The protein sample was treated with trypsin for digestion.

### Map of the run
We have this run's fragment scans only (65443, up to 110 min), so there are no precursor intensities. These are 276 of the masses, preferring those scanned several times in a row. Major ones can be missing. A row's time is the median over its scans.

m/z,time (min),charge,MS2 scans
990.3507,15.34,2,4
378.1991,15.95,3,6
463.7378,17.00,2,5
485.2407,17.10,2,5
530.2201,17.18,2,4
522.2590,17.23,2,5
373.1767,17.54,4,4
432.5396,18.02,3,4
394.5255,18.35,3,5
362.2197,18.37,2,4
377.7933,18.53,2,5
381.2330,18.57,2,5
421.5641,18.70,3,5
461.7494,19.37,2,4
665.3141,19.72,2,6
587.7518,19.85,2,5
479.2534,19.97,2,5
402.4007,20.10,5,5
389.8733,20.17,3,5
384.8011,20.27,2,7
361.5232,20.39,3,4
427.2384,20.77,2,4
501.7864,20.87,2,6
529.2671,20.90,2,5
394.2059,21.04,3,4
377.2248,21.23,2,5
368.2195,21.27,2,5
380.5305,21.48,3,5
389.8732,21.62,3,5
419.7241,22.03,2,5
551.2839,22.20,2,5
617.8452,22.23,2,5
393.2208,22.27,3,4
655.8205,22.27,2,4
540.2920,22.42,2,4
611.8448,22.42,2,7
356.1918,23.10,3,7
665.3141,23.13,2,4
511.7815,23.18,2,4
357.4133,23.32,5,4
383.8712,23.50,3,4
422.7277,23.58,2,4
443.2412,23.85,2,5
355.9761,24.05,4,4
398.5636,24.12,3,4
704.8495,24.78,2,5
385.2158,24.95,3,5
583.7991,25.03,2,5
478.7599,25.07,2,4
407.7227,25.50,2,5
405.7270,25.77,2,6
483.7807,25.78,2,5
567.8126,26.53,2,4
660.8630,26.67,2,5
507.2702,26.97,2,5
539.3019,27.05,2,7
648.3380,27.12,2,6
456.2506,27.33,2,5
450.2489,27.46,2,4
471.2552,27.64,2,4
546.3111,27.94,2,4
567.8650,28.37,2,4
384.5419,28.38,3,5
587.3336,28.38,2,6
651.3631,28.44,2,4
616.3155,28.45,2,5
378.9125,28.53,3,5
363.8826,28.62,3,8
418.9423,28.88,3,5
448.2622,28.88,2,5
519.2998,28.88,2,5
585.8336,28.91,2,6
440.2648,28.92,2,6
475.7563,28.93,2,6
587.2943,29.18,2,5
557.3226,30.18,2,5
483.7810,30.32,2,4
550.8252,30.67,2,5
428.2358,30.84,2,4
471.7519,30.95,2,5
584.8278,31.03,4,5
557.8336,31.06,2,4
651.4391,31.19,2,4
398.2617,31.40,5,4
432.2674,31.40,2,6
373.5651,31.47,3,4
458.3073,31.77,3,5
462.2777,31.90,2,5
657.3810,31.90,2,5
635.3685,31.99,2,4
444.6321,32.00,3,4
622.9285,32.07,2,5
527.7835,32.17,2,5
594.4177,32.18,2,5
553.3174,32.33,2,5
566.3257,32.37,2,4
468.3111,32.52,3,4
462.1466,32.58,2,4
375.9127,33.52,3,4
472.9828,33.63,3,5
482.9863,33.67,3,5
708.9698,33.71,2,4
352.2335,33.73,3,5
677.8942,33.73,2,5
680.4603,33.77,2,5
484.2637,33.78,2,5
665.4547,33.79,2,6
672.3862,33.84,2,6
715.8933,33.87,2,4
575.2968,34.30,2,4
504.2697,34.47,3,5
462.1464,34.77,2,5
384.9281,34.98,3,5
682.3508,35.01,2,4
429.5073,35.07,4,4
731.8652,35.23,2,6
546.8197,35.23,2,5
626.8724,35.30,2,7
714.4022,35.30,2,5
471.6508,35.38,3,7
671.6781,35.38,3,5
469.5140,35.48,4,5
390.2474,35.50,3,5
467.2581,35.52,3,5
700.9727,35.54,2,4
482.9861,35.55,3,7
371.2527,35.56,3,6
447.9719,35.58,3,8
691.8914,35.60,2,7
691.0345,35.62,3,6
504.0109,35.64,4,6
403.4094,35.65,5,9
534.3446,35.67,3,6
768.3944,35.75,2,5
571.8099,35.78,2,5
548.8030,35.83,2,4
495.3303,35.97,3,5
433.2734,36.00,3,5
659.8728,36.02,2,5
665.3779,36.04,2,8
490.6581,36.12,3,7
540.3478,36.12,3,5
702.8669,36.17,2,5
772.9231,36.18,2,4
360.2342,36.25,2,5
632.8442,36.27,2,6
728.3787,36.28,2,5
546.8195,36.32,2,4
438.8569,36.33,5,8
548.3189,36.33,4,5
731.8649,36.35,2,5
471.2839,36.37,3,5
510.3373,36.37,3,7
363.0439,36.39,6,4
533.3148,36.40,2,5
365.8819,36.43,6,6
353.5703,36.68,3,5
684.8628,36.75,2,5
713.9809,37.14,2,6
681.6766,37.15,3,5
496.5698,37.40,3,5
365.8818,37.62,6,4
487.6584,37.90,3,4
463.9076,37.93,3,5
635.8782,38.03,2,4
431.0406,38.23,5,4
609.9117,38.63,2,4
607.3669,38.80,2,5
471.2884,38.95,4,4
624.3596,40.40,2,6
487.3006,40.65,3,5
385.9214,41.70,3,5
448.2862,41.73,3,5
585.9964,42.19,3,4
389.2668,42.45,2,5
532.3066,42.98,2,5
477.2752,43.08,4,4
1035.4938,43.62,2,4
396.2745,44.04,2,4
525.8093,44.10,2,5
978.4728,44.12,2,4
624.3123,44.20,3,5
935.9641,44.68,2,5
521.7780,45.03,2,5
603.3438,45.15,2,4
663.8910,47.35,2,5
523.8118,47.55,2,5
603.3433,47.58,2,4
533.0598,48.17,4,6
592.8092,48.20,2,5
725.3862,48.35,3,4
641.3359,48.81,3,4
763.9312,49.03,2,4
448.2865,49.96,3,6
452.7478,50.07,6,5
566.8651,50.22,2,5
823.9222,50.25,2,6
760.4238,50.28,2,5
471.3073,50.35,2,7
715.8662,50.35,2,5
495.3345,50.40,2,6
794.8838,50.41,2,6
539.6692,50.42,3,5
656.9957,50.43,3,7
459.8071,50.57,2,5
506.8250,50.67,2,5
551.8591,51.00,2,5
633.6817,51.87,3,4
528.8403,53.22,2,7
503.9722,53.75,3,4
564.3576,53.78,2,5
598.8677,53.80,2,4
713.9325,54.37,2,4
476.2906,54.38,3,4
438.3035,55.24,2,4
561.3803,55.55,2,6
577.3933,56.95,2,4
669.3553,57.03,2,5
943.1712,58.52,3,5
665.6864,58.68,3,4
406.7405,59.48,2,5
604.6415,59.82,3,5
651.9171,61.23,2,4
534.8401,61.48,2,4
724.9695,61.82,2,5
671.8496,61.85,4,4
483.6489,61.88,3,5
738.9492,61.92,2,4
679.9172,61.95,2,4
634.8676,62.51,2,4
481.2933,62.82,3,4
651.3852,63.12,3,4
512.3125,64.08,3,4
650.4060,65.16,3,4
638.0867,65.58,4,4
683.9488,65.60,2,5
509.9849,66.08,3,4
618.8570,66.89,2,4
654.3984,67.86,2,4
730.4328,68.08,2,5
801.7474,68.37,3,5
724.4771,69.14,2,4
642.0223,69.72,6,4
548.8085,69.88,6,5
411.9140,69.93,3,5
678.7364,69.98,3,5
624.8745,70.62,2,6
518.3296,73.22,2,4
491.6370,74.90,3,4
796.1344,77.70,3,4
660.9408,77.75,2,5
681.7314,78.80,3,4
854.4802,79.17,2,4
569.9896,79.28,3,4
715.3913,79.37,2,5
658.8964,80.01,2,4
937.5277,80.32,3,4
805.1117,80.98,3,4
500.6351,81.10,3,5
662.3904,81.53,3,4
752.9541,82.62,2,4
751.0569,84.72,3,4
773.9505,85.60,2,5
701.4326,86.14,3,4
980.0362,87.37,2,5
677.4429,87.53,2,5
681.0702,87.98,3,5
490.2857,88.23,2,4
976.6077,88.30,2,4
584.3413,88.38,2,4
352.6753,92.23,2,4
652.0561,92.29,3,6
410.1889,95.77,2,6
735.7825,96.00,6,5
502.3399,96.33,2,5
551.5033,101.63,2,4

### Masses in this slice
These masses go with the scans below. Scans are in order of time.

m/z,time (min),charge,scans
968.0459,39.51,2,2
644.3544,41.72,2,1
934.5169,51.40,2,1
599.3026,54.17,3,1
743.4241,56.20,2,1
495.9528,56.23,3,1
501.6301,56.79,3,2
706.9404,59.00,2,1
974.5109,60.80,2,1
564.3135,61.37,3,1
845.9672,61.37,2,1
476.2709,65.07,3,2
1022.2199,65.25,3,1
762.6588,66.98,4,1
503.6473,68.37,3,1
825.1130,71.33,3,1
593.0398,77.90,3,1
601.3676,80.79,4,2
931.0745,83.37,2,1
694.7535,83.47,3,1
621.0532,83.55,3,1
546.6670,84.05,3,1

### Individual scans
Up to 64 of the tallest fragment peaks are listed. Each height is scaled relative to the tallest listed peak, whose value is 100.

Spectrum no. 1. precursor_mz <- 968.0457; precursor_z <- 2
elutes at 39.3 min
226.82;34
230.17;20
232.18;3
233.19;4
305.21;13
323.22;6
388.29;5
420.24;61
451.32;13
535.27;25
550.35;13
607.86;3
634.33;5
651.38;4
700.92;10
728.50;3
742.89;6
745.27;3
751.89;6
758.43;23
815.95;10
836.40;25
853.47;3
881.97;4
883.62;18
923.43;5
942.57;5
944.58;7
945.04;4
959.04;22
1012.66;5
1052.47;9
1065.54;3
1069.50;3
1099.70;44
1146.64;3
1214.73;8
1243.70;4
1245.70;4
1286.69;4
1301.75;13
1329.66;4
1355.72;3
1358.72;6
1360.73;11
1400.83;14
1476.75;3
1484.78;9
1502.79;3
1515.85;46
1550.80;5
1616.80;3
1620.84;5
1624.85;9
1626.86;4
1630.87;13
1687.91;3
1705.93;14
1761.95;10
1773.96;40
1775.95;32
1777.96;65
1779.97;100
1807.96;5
Identified fragments:
y1 +K(+304.21): 451.32
y2 +K(+304.21): 883.62
y3 +E: 1012.66
y4 +S: 1099.70
y4²⁺: 550.35
y5 +D: 1214.73
y5²⁺: 607.86
y6 +S: 1301.75
y6²⁺: 651.38
y7 +V: 1400.83
y7²⁺: 700.92
y8 +D: 1515.85
y8²⁺: 758.43
b1 +(+304.21)-N(+0.98): 420.24
b2 +D: 535.27
b3 +V: 634.33
b5 +SD: 836.40
b6 +S: 923.43
b7 +E: 1052.47
b8 +K(+304.21): 1484.78
b8²⁺: 742.89
precursor-H2O²⁺: 959.04
tag ion: 305.21
Hits:
1. (+304.21)-N(+0.98)DVSDSEK(+304.21)K(+304.21) | confident, 99%

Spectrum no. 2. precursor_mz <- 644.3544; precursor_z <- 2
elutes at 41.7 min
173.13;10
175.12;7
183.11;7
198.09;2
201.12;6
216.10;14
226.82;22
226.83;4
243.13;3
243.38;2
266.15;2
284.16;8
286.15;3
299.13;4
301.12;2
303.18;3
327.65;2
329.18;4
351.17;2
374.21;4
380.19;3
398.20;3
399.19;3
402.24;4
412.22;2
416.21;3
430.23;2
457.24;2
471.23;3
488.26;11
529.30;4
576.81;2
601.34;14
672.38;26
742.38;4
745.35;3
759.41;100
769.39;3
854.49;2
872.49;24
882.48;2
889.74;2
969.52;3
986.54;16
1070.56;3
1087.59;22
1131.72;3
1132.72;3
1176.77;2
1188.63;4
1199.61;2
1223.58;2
Identified fragments:
y1 +R: 175.12
y2 +Q: 303.18
y3 +A: 374.21
y4 +N: 488.26
y5 +L: 601.34
y6 +A: 672.38
y7 +S: 759.41
y8 +I: 872.49
y9 +N: 986.54
y10 +T: 1087.59
y11 +T: 1188.63
b2 +VT: 201.12
b4 +TN: 416.21
b5 +I: 529.30
y2-NH3: 286.15
y4-NH3: 471.23
y7-NH3: 742.38
y8-H2O: 854.49
y9-NH3: 969.52
y10-NH3: 1070.56
b2-H2O: 183.11
b3-H2O: 284.16
b4-H2O: 398.20
b4-NH3: 399.19
a2: 173.13
internal TN-H2O: 198.09
internal TN: 216.10
internal TNI: 329.18
internal TTNI: 430.23
Hits:
1. VTTNISALNAQR | leaning, 70%
2. VTTNISAINAQR | doubtful, 25%

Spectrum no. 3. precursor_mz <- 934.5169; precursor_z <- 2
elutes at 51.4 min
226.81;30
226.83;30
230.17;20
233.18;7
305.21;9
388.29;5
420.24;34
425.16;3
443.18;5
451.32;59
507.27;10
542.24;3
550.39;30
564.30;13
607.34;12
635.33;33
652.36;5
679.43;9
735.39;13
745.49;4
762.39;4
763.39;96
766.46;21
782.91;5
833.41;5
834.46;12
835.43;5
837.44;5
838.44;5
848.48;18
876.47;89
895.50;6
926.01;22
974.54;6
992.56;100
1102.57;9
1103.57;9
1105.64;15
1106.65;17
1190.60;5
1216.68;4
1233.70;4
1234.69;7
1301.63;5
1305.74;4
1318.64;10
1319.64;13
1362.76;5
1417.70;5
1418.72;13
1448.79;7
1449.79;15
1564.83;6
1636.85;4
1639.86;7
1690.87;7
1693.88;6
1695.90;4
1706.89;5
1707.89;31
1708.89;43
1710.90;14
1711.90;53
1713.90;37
Identified fragments:
y1 +K(+304.21): 451.32
y2 +V: 550.39
y3 +E: 679.43
y4 +S: 766.46
y5 +E: 895.50
y6 +P: 992.56
y7 +L: 1105.64
y8 +Q: 1233.70
y11 +SGA: 1448.79
b1 +(+304.21)-D: 420.24
b2 +S: 507.27
b3 +G: 564.30
b4 +A: 635.33
b5 +Q: 763.39
b6 +L: 876.47
b8 +PE: 1102.57
b10 +SE: 1318.64
b11 +V: 1417.70
y6-H2O: 974.54
y8-NH3: 1216.68
a4: 607.34
a5: 735.39
a6: 848.48
internal PESE: 443.18
internal PESEV: 542.24
tag ion: 305.21
b8 iso1: 1103.57
y7 iso1: 1106.65
b10 iso1: 1319.64
Hits:
1. (+304.21)-DSGAQLPESEVK(+304.21) | confident, 99%

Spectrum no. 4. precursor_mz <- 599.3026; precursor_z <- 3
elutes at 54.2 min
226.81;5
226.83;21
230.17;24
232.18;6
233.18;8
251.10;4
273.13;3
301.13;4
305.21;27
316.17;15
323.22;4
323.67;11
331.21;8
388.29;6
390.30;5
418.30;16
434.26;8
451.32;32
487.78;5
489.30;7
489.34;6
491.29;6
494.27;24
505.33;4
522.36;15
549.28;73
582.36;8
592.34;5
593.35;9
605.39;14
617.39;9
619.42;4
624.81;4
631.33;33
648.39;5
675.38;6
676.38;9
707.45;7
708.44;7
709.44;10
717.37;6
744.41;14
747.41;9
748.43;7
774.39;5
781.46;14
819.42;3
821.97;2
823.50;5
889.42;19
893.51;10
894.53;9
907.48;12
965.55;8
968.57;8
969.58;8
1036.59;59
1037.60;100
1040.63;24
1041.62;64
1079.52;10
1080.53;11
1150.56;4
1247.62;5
Identified fragments:
y3 +GVR: 331.21
y4 +Y: 494.27
y5 +H: 631.33
y5²⁺: 316.17
y6 +I: 744.41
y7 +Y: 907.48
y9 +GN(+0.98): 1079.52
y10 +A: 1150.56
y11 +P: 1247.62
b1 +(+304.21)-E: 434.26
b2 +D: 549.28
b4 +PA: 717.37
b5 +G: 774.39
b6 +N(+0.98): 889.42
tag ion: 305.21
y9 iso1: 1080.53
Hits:
1. (+304.21)-EDPAGN(+0.98)YIHYGVR | confident, 99%

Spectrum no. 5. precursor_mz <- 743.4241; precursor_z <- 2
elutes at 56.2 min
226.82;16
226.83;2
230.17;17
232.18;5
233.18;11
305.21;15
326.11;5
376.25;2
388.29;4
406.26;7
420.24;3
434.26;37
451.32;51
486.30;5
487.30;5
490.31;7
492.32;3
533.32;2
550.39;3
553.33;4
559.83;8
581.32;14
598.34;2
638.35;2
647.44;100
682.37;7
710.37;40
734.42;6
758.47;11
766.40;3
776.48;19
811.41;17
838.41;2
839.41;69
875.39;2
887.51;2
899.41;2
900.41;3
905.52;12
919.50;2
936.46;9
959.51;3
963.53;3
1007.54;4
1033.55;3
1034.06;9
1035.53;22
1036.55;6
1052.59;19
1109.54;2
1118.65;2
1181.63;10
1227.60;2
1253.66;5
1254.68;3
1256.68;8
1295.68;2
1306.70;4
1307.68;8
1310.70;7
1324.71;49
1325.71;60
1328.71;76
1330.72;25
Identified fragments:
y1 +K(+304.21): 451.32
y2 +V: 550.39
y3 +P: 647.44
y4 +E: 776.48
y5 +E: 905.52
y6 +F: 1052.59
b1 +(+304.21)-E: 434.26
b2 +F: 581.32
b3 +E: 710.37
b4 +E: 839.41
b5 +P: 936.46
b6 +V: 1035.53
y4-H2O: 758.47
y5-H2O: 887.51
a1: 406.26
a2: 553.33
a3: 682.37
a4: 811.41
a6: 1007.54
precursor-H2O²⁺: 734.42
tag ion: 305.21
Hits:
1. (+304.21)-EFEEPVK(+304.21) | confident, 99%

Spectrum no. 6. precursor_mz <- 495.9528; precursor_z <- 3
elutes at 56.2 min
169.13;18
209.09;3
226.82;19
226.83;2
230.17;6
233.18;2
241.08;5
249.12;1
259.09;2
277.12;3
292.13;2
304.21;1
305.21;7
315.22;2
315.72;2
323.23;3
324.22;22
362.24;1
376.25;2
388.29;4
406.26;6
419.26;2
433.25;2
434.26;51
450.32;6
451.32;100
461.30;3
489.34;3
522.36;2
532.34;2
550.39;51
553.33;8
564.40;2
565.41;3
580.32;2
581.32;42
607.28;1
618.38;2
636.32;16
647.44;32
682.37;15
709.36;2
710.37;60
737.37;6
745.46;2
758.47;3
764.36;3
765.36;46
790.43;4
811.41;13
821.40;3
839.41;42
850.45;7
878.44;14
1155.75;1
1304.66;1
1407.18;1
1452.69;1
Same neutral mass as scan 5, at another charge and at about the same time. The peaks in common include scan 5's b1, b2, b3, b4, y1, y2 and y3.
Identified fragments:
y1 +K(+304.21): 451.32
y2 +V: 550.39
y3 +P: 647.44
y3²⁺: 324.22
b1 +(+304.21)-E: 434.26
b2 +F: 581.32
b3 +E: 710.37
b4 +E: 839.41
y4-H2O: 758.47
b4-H2O: 821.40
a1: 406.26
a2: 553.33
a3: 682.37
a4: 811.41
internal EE-H2O: 241.08
internal FE-CO: 249.12
internal EE: 259.09
internal FE: 277.12
tag ion: 305.21
Hits:
1. (+304.21)-EFEEPVK(+304.21) | confident, 98%

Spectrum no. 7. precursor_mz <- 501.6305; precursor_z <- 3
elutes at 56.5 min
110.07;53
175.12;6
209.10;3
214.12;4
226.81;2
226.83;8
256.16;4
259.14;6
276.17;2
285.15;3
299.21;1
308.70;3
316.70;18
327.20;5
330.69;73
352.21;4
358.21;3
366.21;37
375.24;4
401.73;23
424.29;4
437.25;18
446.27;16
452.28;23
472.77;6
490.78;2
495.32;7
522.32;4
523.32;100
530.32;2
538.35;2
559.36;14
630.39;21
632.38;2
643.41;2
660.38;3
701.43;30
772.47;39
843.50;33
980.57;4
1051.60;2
Identified fragments:
y1 +R: 175.12
y2 +T: 276.17
y3 +V: 375.24
y4 +A: 446.27
y5 +I: 559.36
y6 +A: 630.39
y7 +A: 701.43
y8 +A: 772.47
y9 +A: 843.50
y10 +H: 980.57
y10²⁺: 490.78
y11 +A: 1051.60
b1 +(+304.21)-F: 452.28
b2 +A: 523.32
b3 +H: 660.38
b3²⁺: 330.69
b4²⁺ +A: 366.21
b5²⁺ +A: 401.73
b6²⁺ +A: 437.25
b7²⁺ +A: 472.77
y2-NH3: 259.14
y3-NH3: 358.21
a1: 424.29
a2: 495.32
a3: 632.38
internal AH: 209.10
internal AAA: 214.12
internal AAI: 256.16
internal AAAA: 285.15
internal AAAI: 327.20
imm H: 110.07
Hits:
1. (+304.21)-FAHAAAAIAVTR | confident, 99%

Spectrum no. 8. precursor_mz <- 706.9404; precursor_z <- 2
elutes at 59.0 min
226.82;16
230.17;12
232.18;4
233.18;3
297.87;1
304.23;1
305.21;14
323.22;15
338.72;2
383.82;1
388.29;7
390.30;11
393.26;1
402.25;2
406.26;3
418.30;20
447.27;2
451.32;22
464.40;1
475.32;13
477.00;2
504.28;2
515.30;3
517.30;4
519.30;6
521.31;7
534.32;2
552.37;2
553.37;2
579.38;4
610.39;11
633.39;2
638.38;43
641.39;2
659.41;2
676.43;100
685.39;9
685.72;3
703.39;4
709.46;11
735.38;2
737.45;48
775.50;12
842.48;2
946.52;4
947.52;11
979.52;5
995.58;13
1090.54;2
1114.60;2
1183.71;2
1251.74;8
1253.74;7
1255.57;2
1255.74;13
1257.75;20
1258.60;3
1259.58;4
Identified fragments:
y1 +K(+304.21): 451.32
y2 +Q: 579.38
y3 +P: 676.43
y4 +V: 775.50
y6 +GY: 995.58
b1 +(+304.21)-I: 418.30
b2 +G: 475.32
b3 +Y: 638.38
b4 +V: 737.45
a1: 390.30
a3: 610.39
a4: 709.46
tag ion: 305.21
Hits:
1. (+304.21)-IGYVPQK(+304.21) | confident, 98%

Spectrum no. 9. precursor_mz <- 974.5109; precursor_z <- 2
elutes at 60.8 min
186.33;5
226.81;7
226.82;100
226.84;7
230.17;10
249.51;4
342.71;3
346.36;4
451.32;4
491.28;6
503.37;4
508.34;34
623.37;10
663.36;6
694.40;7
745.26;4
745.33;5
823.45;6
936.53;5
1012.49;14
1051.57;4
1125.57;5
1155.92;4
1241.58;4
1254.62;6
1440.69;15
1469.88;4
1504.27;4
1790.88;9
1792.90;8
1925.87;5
Identified fragments:
y1 +K(+304.21): 451.32
y2 +G: 508.34
y3 +N(+0.98): 623.37
y4 +A: 694.40
y5 +E: 823.45
y6 +I: 936.53
y7 +D: 1051.57
b2 +(+304.21)-GE: 491.28
b4 +TA: 663.36
b7 +SFD: 1012.49
b8 +I: 1125.57
b9 +E: 1254.62
b11 +AN(+0.98): 1440.69
Hits:
1. (+304.21)-GETASFDIEAN(+0.98)GK(+304.21) | confident, 99%

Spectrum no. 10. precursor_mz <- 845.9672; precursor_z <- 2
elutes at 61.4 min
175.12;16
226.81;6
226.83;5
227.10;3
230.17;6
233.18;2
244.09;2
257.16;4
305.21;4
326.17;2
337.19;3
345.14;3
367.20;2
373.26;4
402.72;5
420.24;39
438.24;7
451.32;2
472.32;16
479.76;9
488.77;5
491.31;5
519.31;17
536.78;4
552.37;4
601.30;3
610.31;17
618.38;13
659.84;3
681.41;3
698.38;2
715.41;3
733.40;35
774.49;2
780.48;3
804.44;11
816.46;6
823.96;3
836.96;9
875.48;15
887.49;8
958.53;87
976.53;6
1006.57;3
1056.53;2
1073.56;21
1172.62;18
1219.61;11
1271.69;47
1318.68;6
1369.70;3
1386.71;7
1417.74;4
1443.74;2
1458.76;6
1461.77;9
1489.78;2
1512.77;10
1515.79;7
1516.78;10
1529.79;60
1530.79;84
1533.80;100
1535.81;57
Identified fragments:
y1 +R: 175.12
y3 +VV: 373.26
y4 +V: 472.32
y6 +NE: 715.41
y7 +T: 816.46
y8 +A: 887.49
y9 +A: 958.53
y10 +D: 1073.56
y11 +V: 1172.62
y12 +V: 1271.69
b1 +(+304.21)-D: 420.24
b2 +V: 519.31
b3 +V: 618.38
b4 +D: 733.40
b5 +A: 804.44
b6 +A: 875.48
b7 +T: 976.53
b9 +NE: 1219.61
b10 +V: 1318.68
b11 +V: 1417.74
y2-NH3: 257.16
y6-NH3: 698.38
y10-NH3: 1056.53
a2: 491.31
precursor-H2O²⁺: 836.96
internal NE: 244.09
internal TNE: 345.14
tag ion: 305.21
Hits:
1. (+304.21)-DVVDAATNEVVVR | confident, 99%

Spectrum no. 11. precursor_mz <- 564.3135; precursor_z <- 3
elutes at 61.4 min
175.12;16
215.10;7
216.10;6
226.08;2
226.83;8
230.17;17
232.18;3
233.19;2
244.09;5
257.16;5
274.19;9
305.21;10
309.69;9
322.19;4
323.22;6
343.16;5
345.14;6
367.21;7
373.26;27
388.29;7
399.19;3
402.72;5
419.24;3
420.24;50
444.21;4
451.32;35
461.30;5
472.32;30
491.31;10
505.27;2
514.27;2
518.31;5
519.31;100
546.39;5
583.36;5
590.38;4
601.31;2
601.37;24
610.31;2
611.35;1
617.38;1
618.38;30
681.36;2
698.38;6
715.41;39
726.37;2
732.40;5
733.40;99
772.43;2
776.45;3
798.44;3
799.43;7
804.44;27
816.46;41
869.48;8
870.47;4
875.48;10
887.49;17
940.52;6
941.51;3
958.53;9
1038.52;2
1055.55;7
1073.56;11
The same neutral mass as scan 10, at another charge and at about the same time. The peaks in common include that scan's y1, y3, y4, y6, y7, y8, y9 and y10.
Identified fragments:
y1 +R: 175.12
y2 +V: 274.19
y3 +V: 373.26
y4 +V: 472.32
y5 +E: 601.37
y6 +N: 715.41
y7 +T: 816.46
y8 +A: 887.49
y9 +A: 958.53
y10 +D: 1073.56
b1 +(+304.21)-D: 420.24
b2 +V: 519.31
b3 +V: 618.38
b4 +D: 733.40
b5 +A: 804.44
b6 +A: 875.48
y2-NH3: 257.16
y5-H2O: 583.36
y6-NH3: 698.38
y7-H2O: 798.44
y7-NH3: 799.43
y8-H2O: 869.48
y8-NH3: 870.47
y9-H2O: 940.52
y9-NH3: 941.51
y10-H2O: 1055.55
a2: 491.31
a3: 590.38
a5: 776.45
internal VD: 215.10
internal TN: 216.10
internal NE-H2O: 226.08
internal NE: 244.09
internal NEV: 343.16
internal TNE: 345.14
internal TNEV: 444.21
tag ion: 305.21
Hits:
1. (+304.21)-DVVDAATNEVVVR | confident, 99%

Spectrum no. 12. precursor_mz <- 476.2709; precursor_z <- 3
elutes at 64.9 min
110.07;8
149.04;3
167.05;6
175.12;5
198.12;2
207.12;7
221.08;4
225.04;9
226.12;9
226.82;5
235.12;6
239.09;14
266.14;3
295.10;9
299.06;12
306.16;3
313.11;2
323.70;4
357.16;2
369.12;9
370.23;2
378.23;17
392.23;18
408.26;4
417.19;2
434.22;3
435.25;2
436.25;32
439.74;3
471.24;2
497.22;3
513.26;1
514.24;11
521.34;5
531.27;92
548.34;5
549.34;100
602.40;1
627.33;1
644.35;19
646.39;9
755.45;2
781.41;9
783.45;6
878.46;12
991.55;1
Identified fragments:
y1 +R: 175.12
y2 +M: 306.16
y3 +Q: 434.22
y4 +P: 531.27
y4²⁺: 266.14
y5 +I: 644.35
y6 +H: 781.41
y7 +P: 878.46
y7²⁺: 439.74
y8 +L: 991.55
b1 +(+304.21)-M: 436.25
b2 +L: 549.34
b3 +P: 646.39
b4 +H: 783.45
b4²⁺: 392.23
y3-NH3: 417.19
y4-H2O: 513.26
y4-NH3: 514.24
y5-NH3: 627.33
a1: 408.26
a2: 521.34
a4: 755.45
internal PQ-CO: 198.12
internal PH-CO: 207.12
internal PQ: 226.12
internal PH: 235.12
internal PQM: 357.16
imm H: 110.07
Hits:
1. (+304.21)-MLPHIPQMR | confident, 99%

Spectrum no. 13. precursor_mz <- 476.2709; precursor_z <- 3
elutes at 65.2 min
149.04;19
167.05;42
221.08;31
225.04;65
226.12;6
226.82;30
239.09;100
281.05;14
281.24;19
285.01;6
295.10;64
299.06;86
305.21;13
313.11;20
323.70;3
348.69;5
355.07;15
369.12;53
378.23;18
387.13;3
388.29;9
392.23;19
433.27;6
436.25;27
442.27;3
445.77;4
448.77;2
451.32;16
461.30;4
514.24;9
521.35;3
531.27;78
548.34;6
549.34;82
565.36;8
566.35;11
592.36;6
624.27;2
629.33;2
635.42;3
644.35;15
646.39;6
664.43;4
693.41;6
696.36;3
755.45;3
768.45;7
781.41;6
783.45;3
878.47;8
Same precursor as scan 12 and at about the same time. Shared peaks include that scan's b2, b3, b4, b4²⁺, y4, y5, y6 and y7.
Identified fragments:
y4: 531.27
y5 +I: 644.35
y6 +H: 781.41
y7 +P: 878.47
b1 +(+304.21)-M: 436.25
b2 +L: 549.34
b3 +P: 646.39
b4 +H: 783.45
b4²⁺: 392.23
b5²⁺ +I: 448.77
y4-NH3: 514.24
a2: 521.35
a4: 755.45
tag ion: 305.21
Hits:
1. (+304.21)-MLPHIPQMR | confident, 99%

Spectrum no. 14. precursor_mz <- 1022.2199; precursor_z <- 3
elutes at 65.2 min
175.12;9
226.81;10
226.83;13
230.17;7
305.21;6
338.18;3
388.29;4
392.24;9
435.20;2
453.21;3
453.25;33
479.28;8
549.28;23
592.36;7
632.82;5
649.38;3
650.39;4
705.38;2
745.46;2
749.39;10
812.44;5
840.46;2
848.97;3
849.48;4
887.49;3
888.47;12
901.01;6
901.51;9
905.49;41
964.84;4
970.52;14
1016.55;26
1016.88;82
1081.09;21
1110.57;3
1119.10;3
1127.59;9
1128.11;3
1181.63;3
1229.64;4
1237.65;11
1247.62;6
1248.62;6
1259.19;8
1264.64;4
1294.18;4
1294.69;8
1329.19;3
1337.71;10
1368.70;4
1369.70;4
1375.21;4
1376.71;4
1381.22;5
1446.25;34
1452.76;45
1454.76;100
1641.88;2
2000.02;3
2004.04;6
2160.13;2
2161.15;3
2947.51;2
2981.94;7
Identified fragments:
y1 +R: 175.12
y2 +Y: 338.18
y4 +PN: 549.28
y5 +R: 705.38
y7 +SI: 905.49
y7²⁺: 453.25
y10 +PFD: 1264.64
y10²⁺: 632.82
y11²⁺ +K(+304.21): 848.97
b1 +(+304.21)-S: 392.24
b2 +S: 479.28
b3 +L: 592.36
b4 +G: 649.38
b5 +Y: 812.44
b11: 1368.70
b12²⁺ +K(+304.21): 901.01
y3-NH3: 435.20
y7-NH3: 888.47
y10-NH3: 1247.62
y11-NH3²⁺: 840.46
precursor-NH3³⁺: 1016.55
tag ion: 305.21
y11²⁺ iso1: 849.48
b12²⁺ iso1: 901.51
precursor-NH3³⁺ iso1: 1016.88
y10-NH3 iso1: 1248.62
b11 iso1: 1369.70
Hits:
1. (+304.21)-SSLGYNGGSLQK(+304.21)PFDSIRPNYR | confident, 99%

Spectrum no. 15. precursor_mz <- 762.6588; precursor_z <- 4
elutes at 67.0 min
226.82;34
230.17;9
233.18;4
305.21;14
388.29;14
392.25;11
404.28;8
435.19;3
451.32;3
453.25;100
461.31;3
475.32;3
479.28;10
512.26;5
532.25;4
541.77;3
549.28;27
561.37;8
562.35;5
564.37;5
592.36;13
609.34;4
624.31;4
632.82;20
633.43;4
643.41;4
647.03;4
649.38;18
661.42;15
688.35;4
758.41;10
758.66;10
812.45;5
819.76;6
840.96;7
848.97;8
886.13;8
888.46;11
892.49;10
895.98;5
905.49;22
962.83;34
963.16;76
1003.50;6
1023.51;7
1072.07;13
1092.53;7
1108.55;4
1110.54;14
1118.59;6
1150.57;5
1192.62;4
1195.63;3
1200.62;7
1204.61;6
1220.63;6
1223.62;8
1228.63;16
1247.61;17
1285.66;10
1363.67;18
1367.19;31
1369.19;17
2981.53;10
Against scan 14, the neutral mass is about 17.03 Da lighter. The peaks in common include scan 14's b3, b4, b5, y4, y7, y7²⁺, y10²⁺ and y11²⁺. Moved by the same mass, divided by the ion's charge: that scan's b12²⁺ to 892.49.
Identified fragments:
y4: 549.28
y7 +SIR: 905.49
y7²⁺: 453.25
y10²⁺ +PFD: 632.82
y11²⁺ +K(+304.21): 848.97
y17²⁺: 1118.59
y19²⁺ +GY: 1228.63
y21³⁺ +SL: 886.13
b1 +(+304.21)-S: 392.25
b2 +S: 479.28
b3 +L: 592.36
b4 +G: 649.38
b5 +Y: 812.45
b8 +N(-17.03)GG: 1023.51
b9 +S: 1110.54
b10 +L: 1223.62
b12²⁺ +QK(+304.21): 892.49
b15²⁺ +PFD: 1072.07
y3-NH3: 435.19
y4-NH3: 532.25
y5-NH3: 688.35
y7-NH3: 888.46
y8-NH3: 1003.50
y10-NH3: 1247.61
y10-NH3²⁺: 624.31
b9-H2O: 1092.53
a3: 564.37
a10: 1195.63
precursor-NH3⁴⁺: 758.41
internal QK(+304.21): 561.37
tag ion: 305.21
precursor-NH3⁴⁺ iso1: 758.66
Hits:
1. (+304.21)-SSLGYN(-17.03)GGSLQK(+304.21)PFDSIRPNYR | leaning, 70%
2. other | doubtful, 30%

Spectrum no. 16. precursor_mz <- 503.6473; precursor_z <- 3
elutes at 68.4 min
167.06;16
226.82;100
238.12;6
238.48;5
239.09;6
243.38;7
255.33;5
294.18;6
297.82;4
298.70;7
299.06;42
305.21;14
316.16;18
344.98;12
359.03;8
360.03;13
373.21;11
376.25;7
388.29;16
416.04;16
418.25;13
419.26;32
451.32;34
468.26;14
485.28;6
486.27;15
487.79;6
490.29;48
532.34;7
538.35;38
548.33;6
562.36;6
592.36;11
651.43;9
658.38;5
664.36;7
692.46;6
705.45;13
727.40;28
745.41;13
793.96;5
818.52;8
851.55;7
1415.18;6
Identified fragments:
y1 +K(+304.21): 451.32
y2 +S: 538.35
y3 +L: 651.43
y5 +SL: 851.55
b1 +(+304.21)-A: 376.25
b2 +N: 490.29
b4 +PA: 658.38
b5 +S: 745.41
b5-H2O: 727.40
tag ion: 305.21
Hits:
1. (+304.21)-ANPASLLSK(+304.21) | confident, 99%

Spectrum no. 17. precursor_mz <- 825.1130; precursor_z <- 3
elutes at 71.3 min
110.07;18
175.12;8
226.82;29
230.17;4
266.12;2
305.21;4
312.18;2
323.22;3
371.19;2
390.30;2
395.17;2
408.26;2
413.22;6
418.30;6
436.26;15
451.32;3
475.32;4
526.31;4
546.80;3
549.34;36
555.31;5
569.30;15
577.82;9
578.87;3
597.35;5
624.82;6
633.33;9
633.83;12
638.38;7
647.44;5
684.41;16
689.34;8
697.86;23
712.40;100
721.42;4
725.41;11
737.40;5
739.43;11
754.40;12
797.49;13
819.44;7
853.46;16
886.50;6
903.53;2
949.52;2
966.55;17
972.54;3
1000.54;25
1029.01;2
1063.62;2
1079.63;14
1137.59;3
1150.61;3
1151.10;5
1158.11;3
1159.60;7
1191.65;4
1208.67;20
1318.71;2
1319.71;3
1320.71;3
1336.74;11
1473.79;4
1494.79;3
Identified fragments:
y1 +R: 175.12
y2 +H: 312.18
y3 +T: 413.22
y4 +L: 526.31
y5 +A: 597.35
y6 +Q: 725.41
y7 +Q: 853.46
y8 +L: 966.55
y9 +L: 1079.63
y10 +E: 1208.67
y11 +Q: 1336.74
y12 +H: 1473.79
y12²⁺: 737.40
b1 +(+304.21)-L: 418.30
b2 +G: 475.32
b3 +Y: 638.38
b4 +T: 739.43
b5 +F: 886.50
b6 +N: 1000.54
b7 +H: 1137.59
b7²⁺: 569.30
b8²⁺ +Q: 633.33
b9²⁺ +E: 697.86
b10²⁺ +L: 754.40
y8-NH3: 949.52
y10-NH3: 1191.65
y11-H2O: 1318.71
y11-NH3: 1319.71
b4-H2O: 721.42
b8-NH3²⁺: 624.82
b9-NH3²⁺: 689.34
a1: 390.30
a6: 972.54
precursor-NH3³⁺: 819.44
internal HQ: 266.12
internal QEL: 371.19
internal HQE: 395.17
imm H: 110.07
tag ion: 305.21
b8²⁺ iso1: 633.83
y11-NH3 iso1: 1320.71
Hits:
1. (+304.21)-LGYTFNHQELLQQALTHR | confident, 99%

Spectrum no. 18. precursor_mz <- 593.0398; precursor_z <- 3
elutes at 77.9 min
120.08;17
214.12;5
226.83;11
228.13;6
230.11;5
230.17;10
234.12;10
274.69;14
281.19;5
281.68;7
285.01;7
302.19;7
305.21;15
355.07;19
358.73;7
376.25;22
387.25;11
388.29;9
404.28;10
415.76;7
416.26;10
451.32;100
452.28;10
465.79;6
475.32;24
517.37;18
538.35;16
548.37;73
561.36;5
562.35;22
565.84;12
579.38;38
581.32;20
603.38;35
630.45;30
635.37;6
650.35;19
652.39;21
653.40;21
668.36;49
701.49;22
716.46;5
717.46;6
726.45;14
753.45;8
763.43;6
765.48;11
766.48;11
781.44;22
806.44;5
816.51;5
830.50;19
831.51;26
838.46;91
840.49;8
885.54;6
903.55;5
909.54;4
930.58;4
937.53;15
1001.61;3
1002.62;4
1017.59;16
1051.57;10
Identified fragments:
y1 +K(+304.21): 451.32
y2 +P: 548.37
y2²⁺: 274.69
b1 +(+304.21)-V: 404.28
b2 +L: 517.37
b3 +L: 630.45
b4 +A: 701.49
b5 +N(+0.98): 816.51
b6 +S: 903.55
b7 +N: 1017.59
b6-H2O: 885.54
tag ion: 305.21
Hits:
1. (+304.21)-VLLAN(+0.98)SNLVPK(+304.21) | confident, 99%

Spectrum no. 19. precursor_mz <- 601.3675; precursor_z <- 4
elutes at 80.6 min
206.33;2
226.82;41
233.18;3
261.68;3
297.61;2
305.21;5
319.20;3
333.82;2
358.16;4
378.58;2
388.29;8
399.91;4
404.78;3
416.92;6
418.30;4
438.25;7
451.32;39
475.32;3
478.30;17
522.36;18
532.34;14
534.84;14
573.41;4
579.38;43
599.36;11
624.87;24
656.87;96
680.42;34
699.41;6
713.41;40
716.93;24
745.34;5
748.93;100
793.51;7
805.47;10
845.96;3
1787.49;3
Identified fragments:
y1 +K(+304.21): 451.32
y2 +A: 522.36
y2²⁺: 261.68
y3 +G: 579.38
y4 +T: 680.42
y5 +L: 793.51
b2²⁺ +(+304.21)-K(+304.21)A: 404.78
b3²⁺ +M(+15.99): 478.30
b4²⁺ +L: 534.84
b5²⁺ +E: 599.36
b6²⁺ +D: 656.87
b7²⁺ +I: 713.41
b8²⁺ +A: 748.93
b9²⁺ +I: 805.47
internal LED: 358.16
tag ion: 305.21
Hits:
1. (+304.21)-K(+304.21)AM(+15.99)LEDIAILTGAK(+304.21) | confident, 99%

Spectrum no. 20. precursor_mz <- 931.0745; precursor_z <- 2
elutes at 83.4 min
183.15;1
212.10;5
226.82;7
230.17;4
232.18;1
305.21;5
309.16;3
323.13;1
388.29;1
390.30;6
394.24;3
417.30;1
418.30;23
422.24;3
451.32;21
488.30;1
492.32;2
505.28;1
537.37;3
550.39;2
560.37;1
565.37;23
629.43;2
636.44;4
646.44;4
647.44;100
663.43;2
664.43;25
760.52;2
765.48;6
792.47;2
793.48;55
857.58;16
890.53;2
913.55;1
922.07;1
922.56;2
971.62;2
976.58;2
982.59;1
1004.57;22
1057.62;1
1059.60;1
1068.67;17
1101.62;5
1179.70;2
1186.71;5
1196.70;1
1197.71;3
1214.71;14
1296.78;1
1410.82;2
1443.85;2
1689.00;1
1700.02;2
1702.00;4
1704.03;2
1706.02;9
Identified fragments:
y1 +K(+304.21): 451.32
y2 +V: 550.39
y3 +P: 647.44
y4 +I: 760.52
y5 +P: 857.58
y6 +N: 971.62
y7 +P: 1068.67
y8 +E: 1197.71
y9 +V: 1296.78
y10 +F: 1443.85
b1 +(+304.21)-L: 418.30
b2 +F: 565.37
b3 +V: 664.43
b4 +E: 793.48
b5 +P: 890.53
b6 +N: 1004.57
b7 +P: 1101.62
b8 +I: 1214.71
b10 +PV: 1410.82
y3-H2O: 629.43
y8-H2O: 1179.70
b8-H2O: 1196.70
a1: 390.30
a2: 537.37
a3: 636.44
a4: 765.48
a6: 976.58
a8: 1186.71
precursor-H2O²⁺: 922.07
precursor-NH3²⁺: 922.56
internal PN: 212.10
internal PNP: 309.16
internal PNPI: 422.24
tag ion: 305.21
Hits:
1. (+304.21)-LFVEPNPIPVK(+304.21) | confident, 99%

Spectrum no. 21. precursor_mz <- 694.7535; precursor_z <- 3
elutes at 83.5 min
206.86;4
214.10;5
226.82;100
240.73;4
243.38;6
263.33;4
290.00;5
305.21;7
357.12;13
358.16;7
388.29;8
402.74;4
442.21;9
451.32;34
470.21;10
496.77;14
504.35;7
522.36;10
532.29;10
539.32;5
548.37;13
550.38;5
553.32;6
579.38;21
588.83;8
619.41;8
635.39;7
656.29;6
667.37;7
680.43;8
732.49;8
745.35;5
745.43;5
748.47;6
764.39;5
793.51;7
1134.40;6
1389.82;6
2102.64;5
Relative to scan 19, this peptide measures about 320.20 Da lighter. The peaks in common include scan 19's y1, y2, y3, y4 and y5. Shifted by that mass, divided by the ion's charge: scan 19's b6²⁺ to 496.77, b7²⁺ to 553.32, b8²⁺ to 588.83.
Identified fragments:
y1 +K(+304.21): 451.32
y2 +A: 522.36
y3 +G: 579.38
y4 +T: 680.43
y5 +L: 793.51
b2 +K(+304.21)A: 504.35
b3 +M: 635.39
b4 +L: 748.47
b6²⁺ +ED: 496.77
b7²⁺ +I: 553.32
b8²⁺ +A: 588.83
internal LED: 358.16
tag ion: 305.21
Hits:
1. K(+304.21)AMLEDIAILTGAK(+304.21) | tentative, 50%
2. (+304.21)-KAMLEDIAILTGAK(+304.21) | tentative, 45%

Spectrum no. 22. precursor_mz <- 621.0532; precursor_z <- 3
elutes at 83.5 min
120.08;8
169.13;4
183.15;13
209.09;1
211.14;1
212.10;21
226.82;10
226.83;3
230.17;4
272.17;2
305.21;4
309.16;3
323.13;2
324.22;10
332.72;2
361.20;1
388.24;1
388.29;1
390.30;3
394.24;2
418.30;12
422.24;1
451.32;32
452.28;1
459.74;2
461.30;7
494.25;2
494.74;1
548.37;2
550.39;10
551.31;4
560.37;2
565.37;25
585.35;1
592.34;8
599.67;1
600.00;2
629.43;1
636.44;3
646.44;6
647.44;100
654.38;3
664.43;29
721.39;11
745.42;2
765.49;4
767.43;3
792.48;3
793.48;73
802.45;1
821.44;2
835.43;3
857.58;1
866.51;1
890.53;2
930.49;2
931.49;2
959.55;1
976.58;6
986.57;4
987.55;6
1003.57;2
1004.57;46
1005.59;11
The same neutral mass as scan 20, in a different charge state and at about the same time. Recurring here: that scan's b3, b4, b5, b6, y1, y2, y3 and y5.
Identified fragments:
y1 +K(+304.21): 451.32
y2 +V: 550.39
y3 +P: 647.44
y3²⁺: 324.22
y5 +PI: 857.58
b1 +(+304.21)-L: 418.30
b2 +F: 565.37
b3 +V: 664.43
b4 +E: 793.48
b5 +P: 890.53
b6 +N: 1004.57
y3-H2O: 629.43
b6-H2O: 986.57
b6-NH3: 987.55
a1: 390.30
a3: 636.44
a4: 765.49
a6: 976.58
internal PI-CO: 183.15
internal PI: 211.14
internal PN: 212.10
internal PNP: 309.16
internal PNPI: 422.24
imm F: 120.08
tag ion: 305.21
Hits:
1. (+304.21)-LFVEPNPIPVK(+304.21) | confident, 99%

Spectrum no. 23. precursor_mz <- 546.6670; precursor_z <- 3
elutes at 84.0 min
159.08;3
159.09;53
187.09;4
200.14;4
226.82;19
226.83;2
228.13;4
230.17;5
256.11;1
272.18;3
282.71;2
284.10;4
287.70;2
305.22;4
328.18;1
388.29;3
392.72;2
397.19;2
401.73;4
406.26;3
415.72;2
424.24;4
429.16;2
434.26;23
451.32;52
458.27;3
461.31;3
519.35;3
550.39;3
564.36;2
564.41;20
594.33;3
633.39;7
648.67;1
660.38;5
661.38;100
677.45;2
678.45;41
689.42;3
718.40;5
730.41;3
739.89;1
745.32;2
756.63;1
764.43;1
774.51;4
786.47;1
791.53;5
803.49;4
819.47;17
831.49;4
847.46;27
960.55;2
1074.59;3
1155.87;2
Identified fragments:
y1 +K(+304.21): 451.32
y2 +L: 564.41
y2²⁺: 282.71
y3 +N: 678.45
y4 +L: 791.53
b1 +(+304.21)-E: 434.26
b3 +IN: 661.38
b4 +W: 847.46
b5 +L: 960.55
b6 +N: 1074.59
y4-NH3: 774.51
a1: 406.26
a2: 519.35
a3: 633.39
a4: 819.47
internal IN-CO: 200.14
internal IN: 228.13
imm W: 159.09
tag ion: 305.22
Hits:
1. (+304.21)-EINWLNLK(+304.21) | confident, 99%

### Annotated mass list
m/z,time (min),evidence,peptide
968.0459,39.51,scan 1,(+304.21)-N(+0.98)DVSDSEK(+304.21)K(+304.21)
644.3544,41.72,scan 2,VTTNISALNAQR (I or L uncertain)
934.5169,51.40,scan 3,(+304.21)-DSGAQLPESEVK(+304.21)
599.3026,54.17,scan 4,(+304.21)-EDPAGN(+0.98)YIHYGVR
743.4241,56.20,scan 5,(+304.21)-EFEEPVK(+304.21)
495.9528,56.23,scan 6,(+304.21)-EFEEPVK(+304.21)
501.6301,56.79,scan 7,(+304.21)-FAHAAAAIAVTR
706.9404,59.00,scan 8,(+304.21)-IGYVPQK(+304.21)
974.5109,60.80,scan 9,(+304.21)-GETASFDIEAN(+0.98)GK(+304.21)
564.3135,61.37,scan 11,(+304.21)-DVVDAATNEVVVR
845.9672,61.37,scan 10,(+304.21)-DVVDAATNEVVVR
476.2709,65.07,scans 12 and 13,(+304.21)-MLPHIPQMR
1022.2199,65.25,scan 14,(+304.21)-SSLGYNGGSLQK(+304.21)PFDSIRPNYR
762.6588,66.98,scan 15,(+304.21)-SSLGYN(-17.03)GGSLQK(+304.21)PFDSIRPNYR (uncertain)
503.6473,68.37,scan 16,(+304.21)-ANPASLLSK(+304.21)
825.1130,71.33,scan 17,(+304.21)-LGYTFNHQELLQQALTHR
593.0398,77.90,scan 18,(+304.21)-VLLAN(+0.98)SNLVPK(+304.21)
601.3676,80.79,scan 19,(+304.21)-K(+304.21)AM(+15.99)LEDIAILTGAK(+304.21)
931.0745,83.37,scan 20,(+304.21)-LFVEPNPIPVK(+304.21)
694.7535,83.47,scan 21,K(+304.21)AMLEDIAILTGAK(+304.21) (site uncertain)
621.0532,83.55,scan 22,(+304.21)-LFVEPNPIPVK(+304.21)
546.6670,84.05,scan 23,(+304.21)-EINWLNLK(+304.21)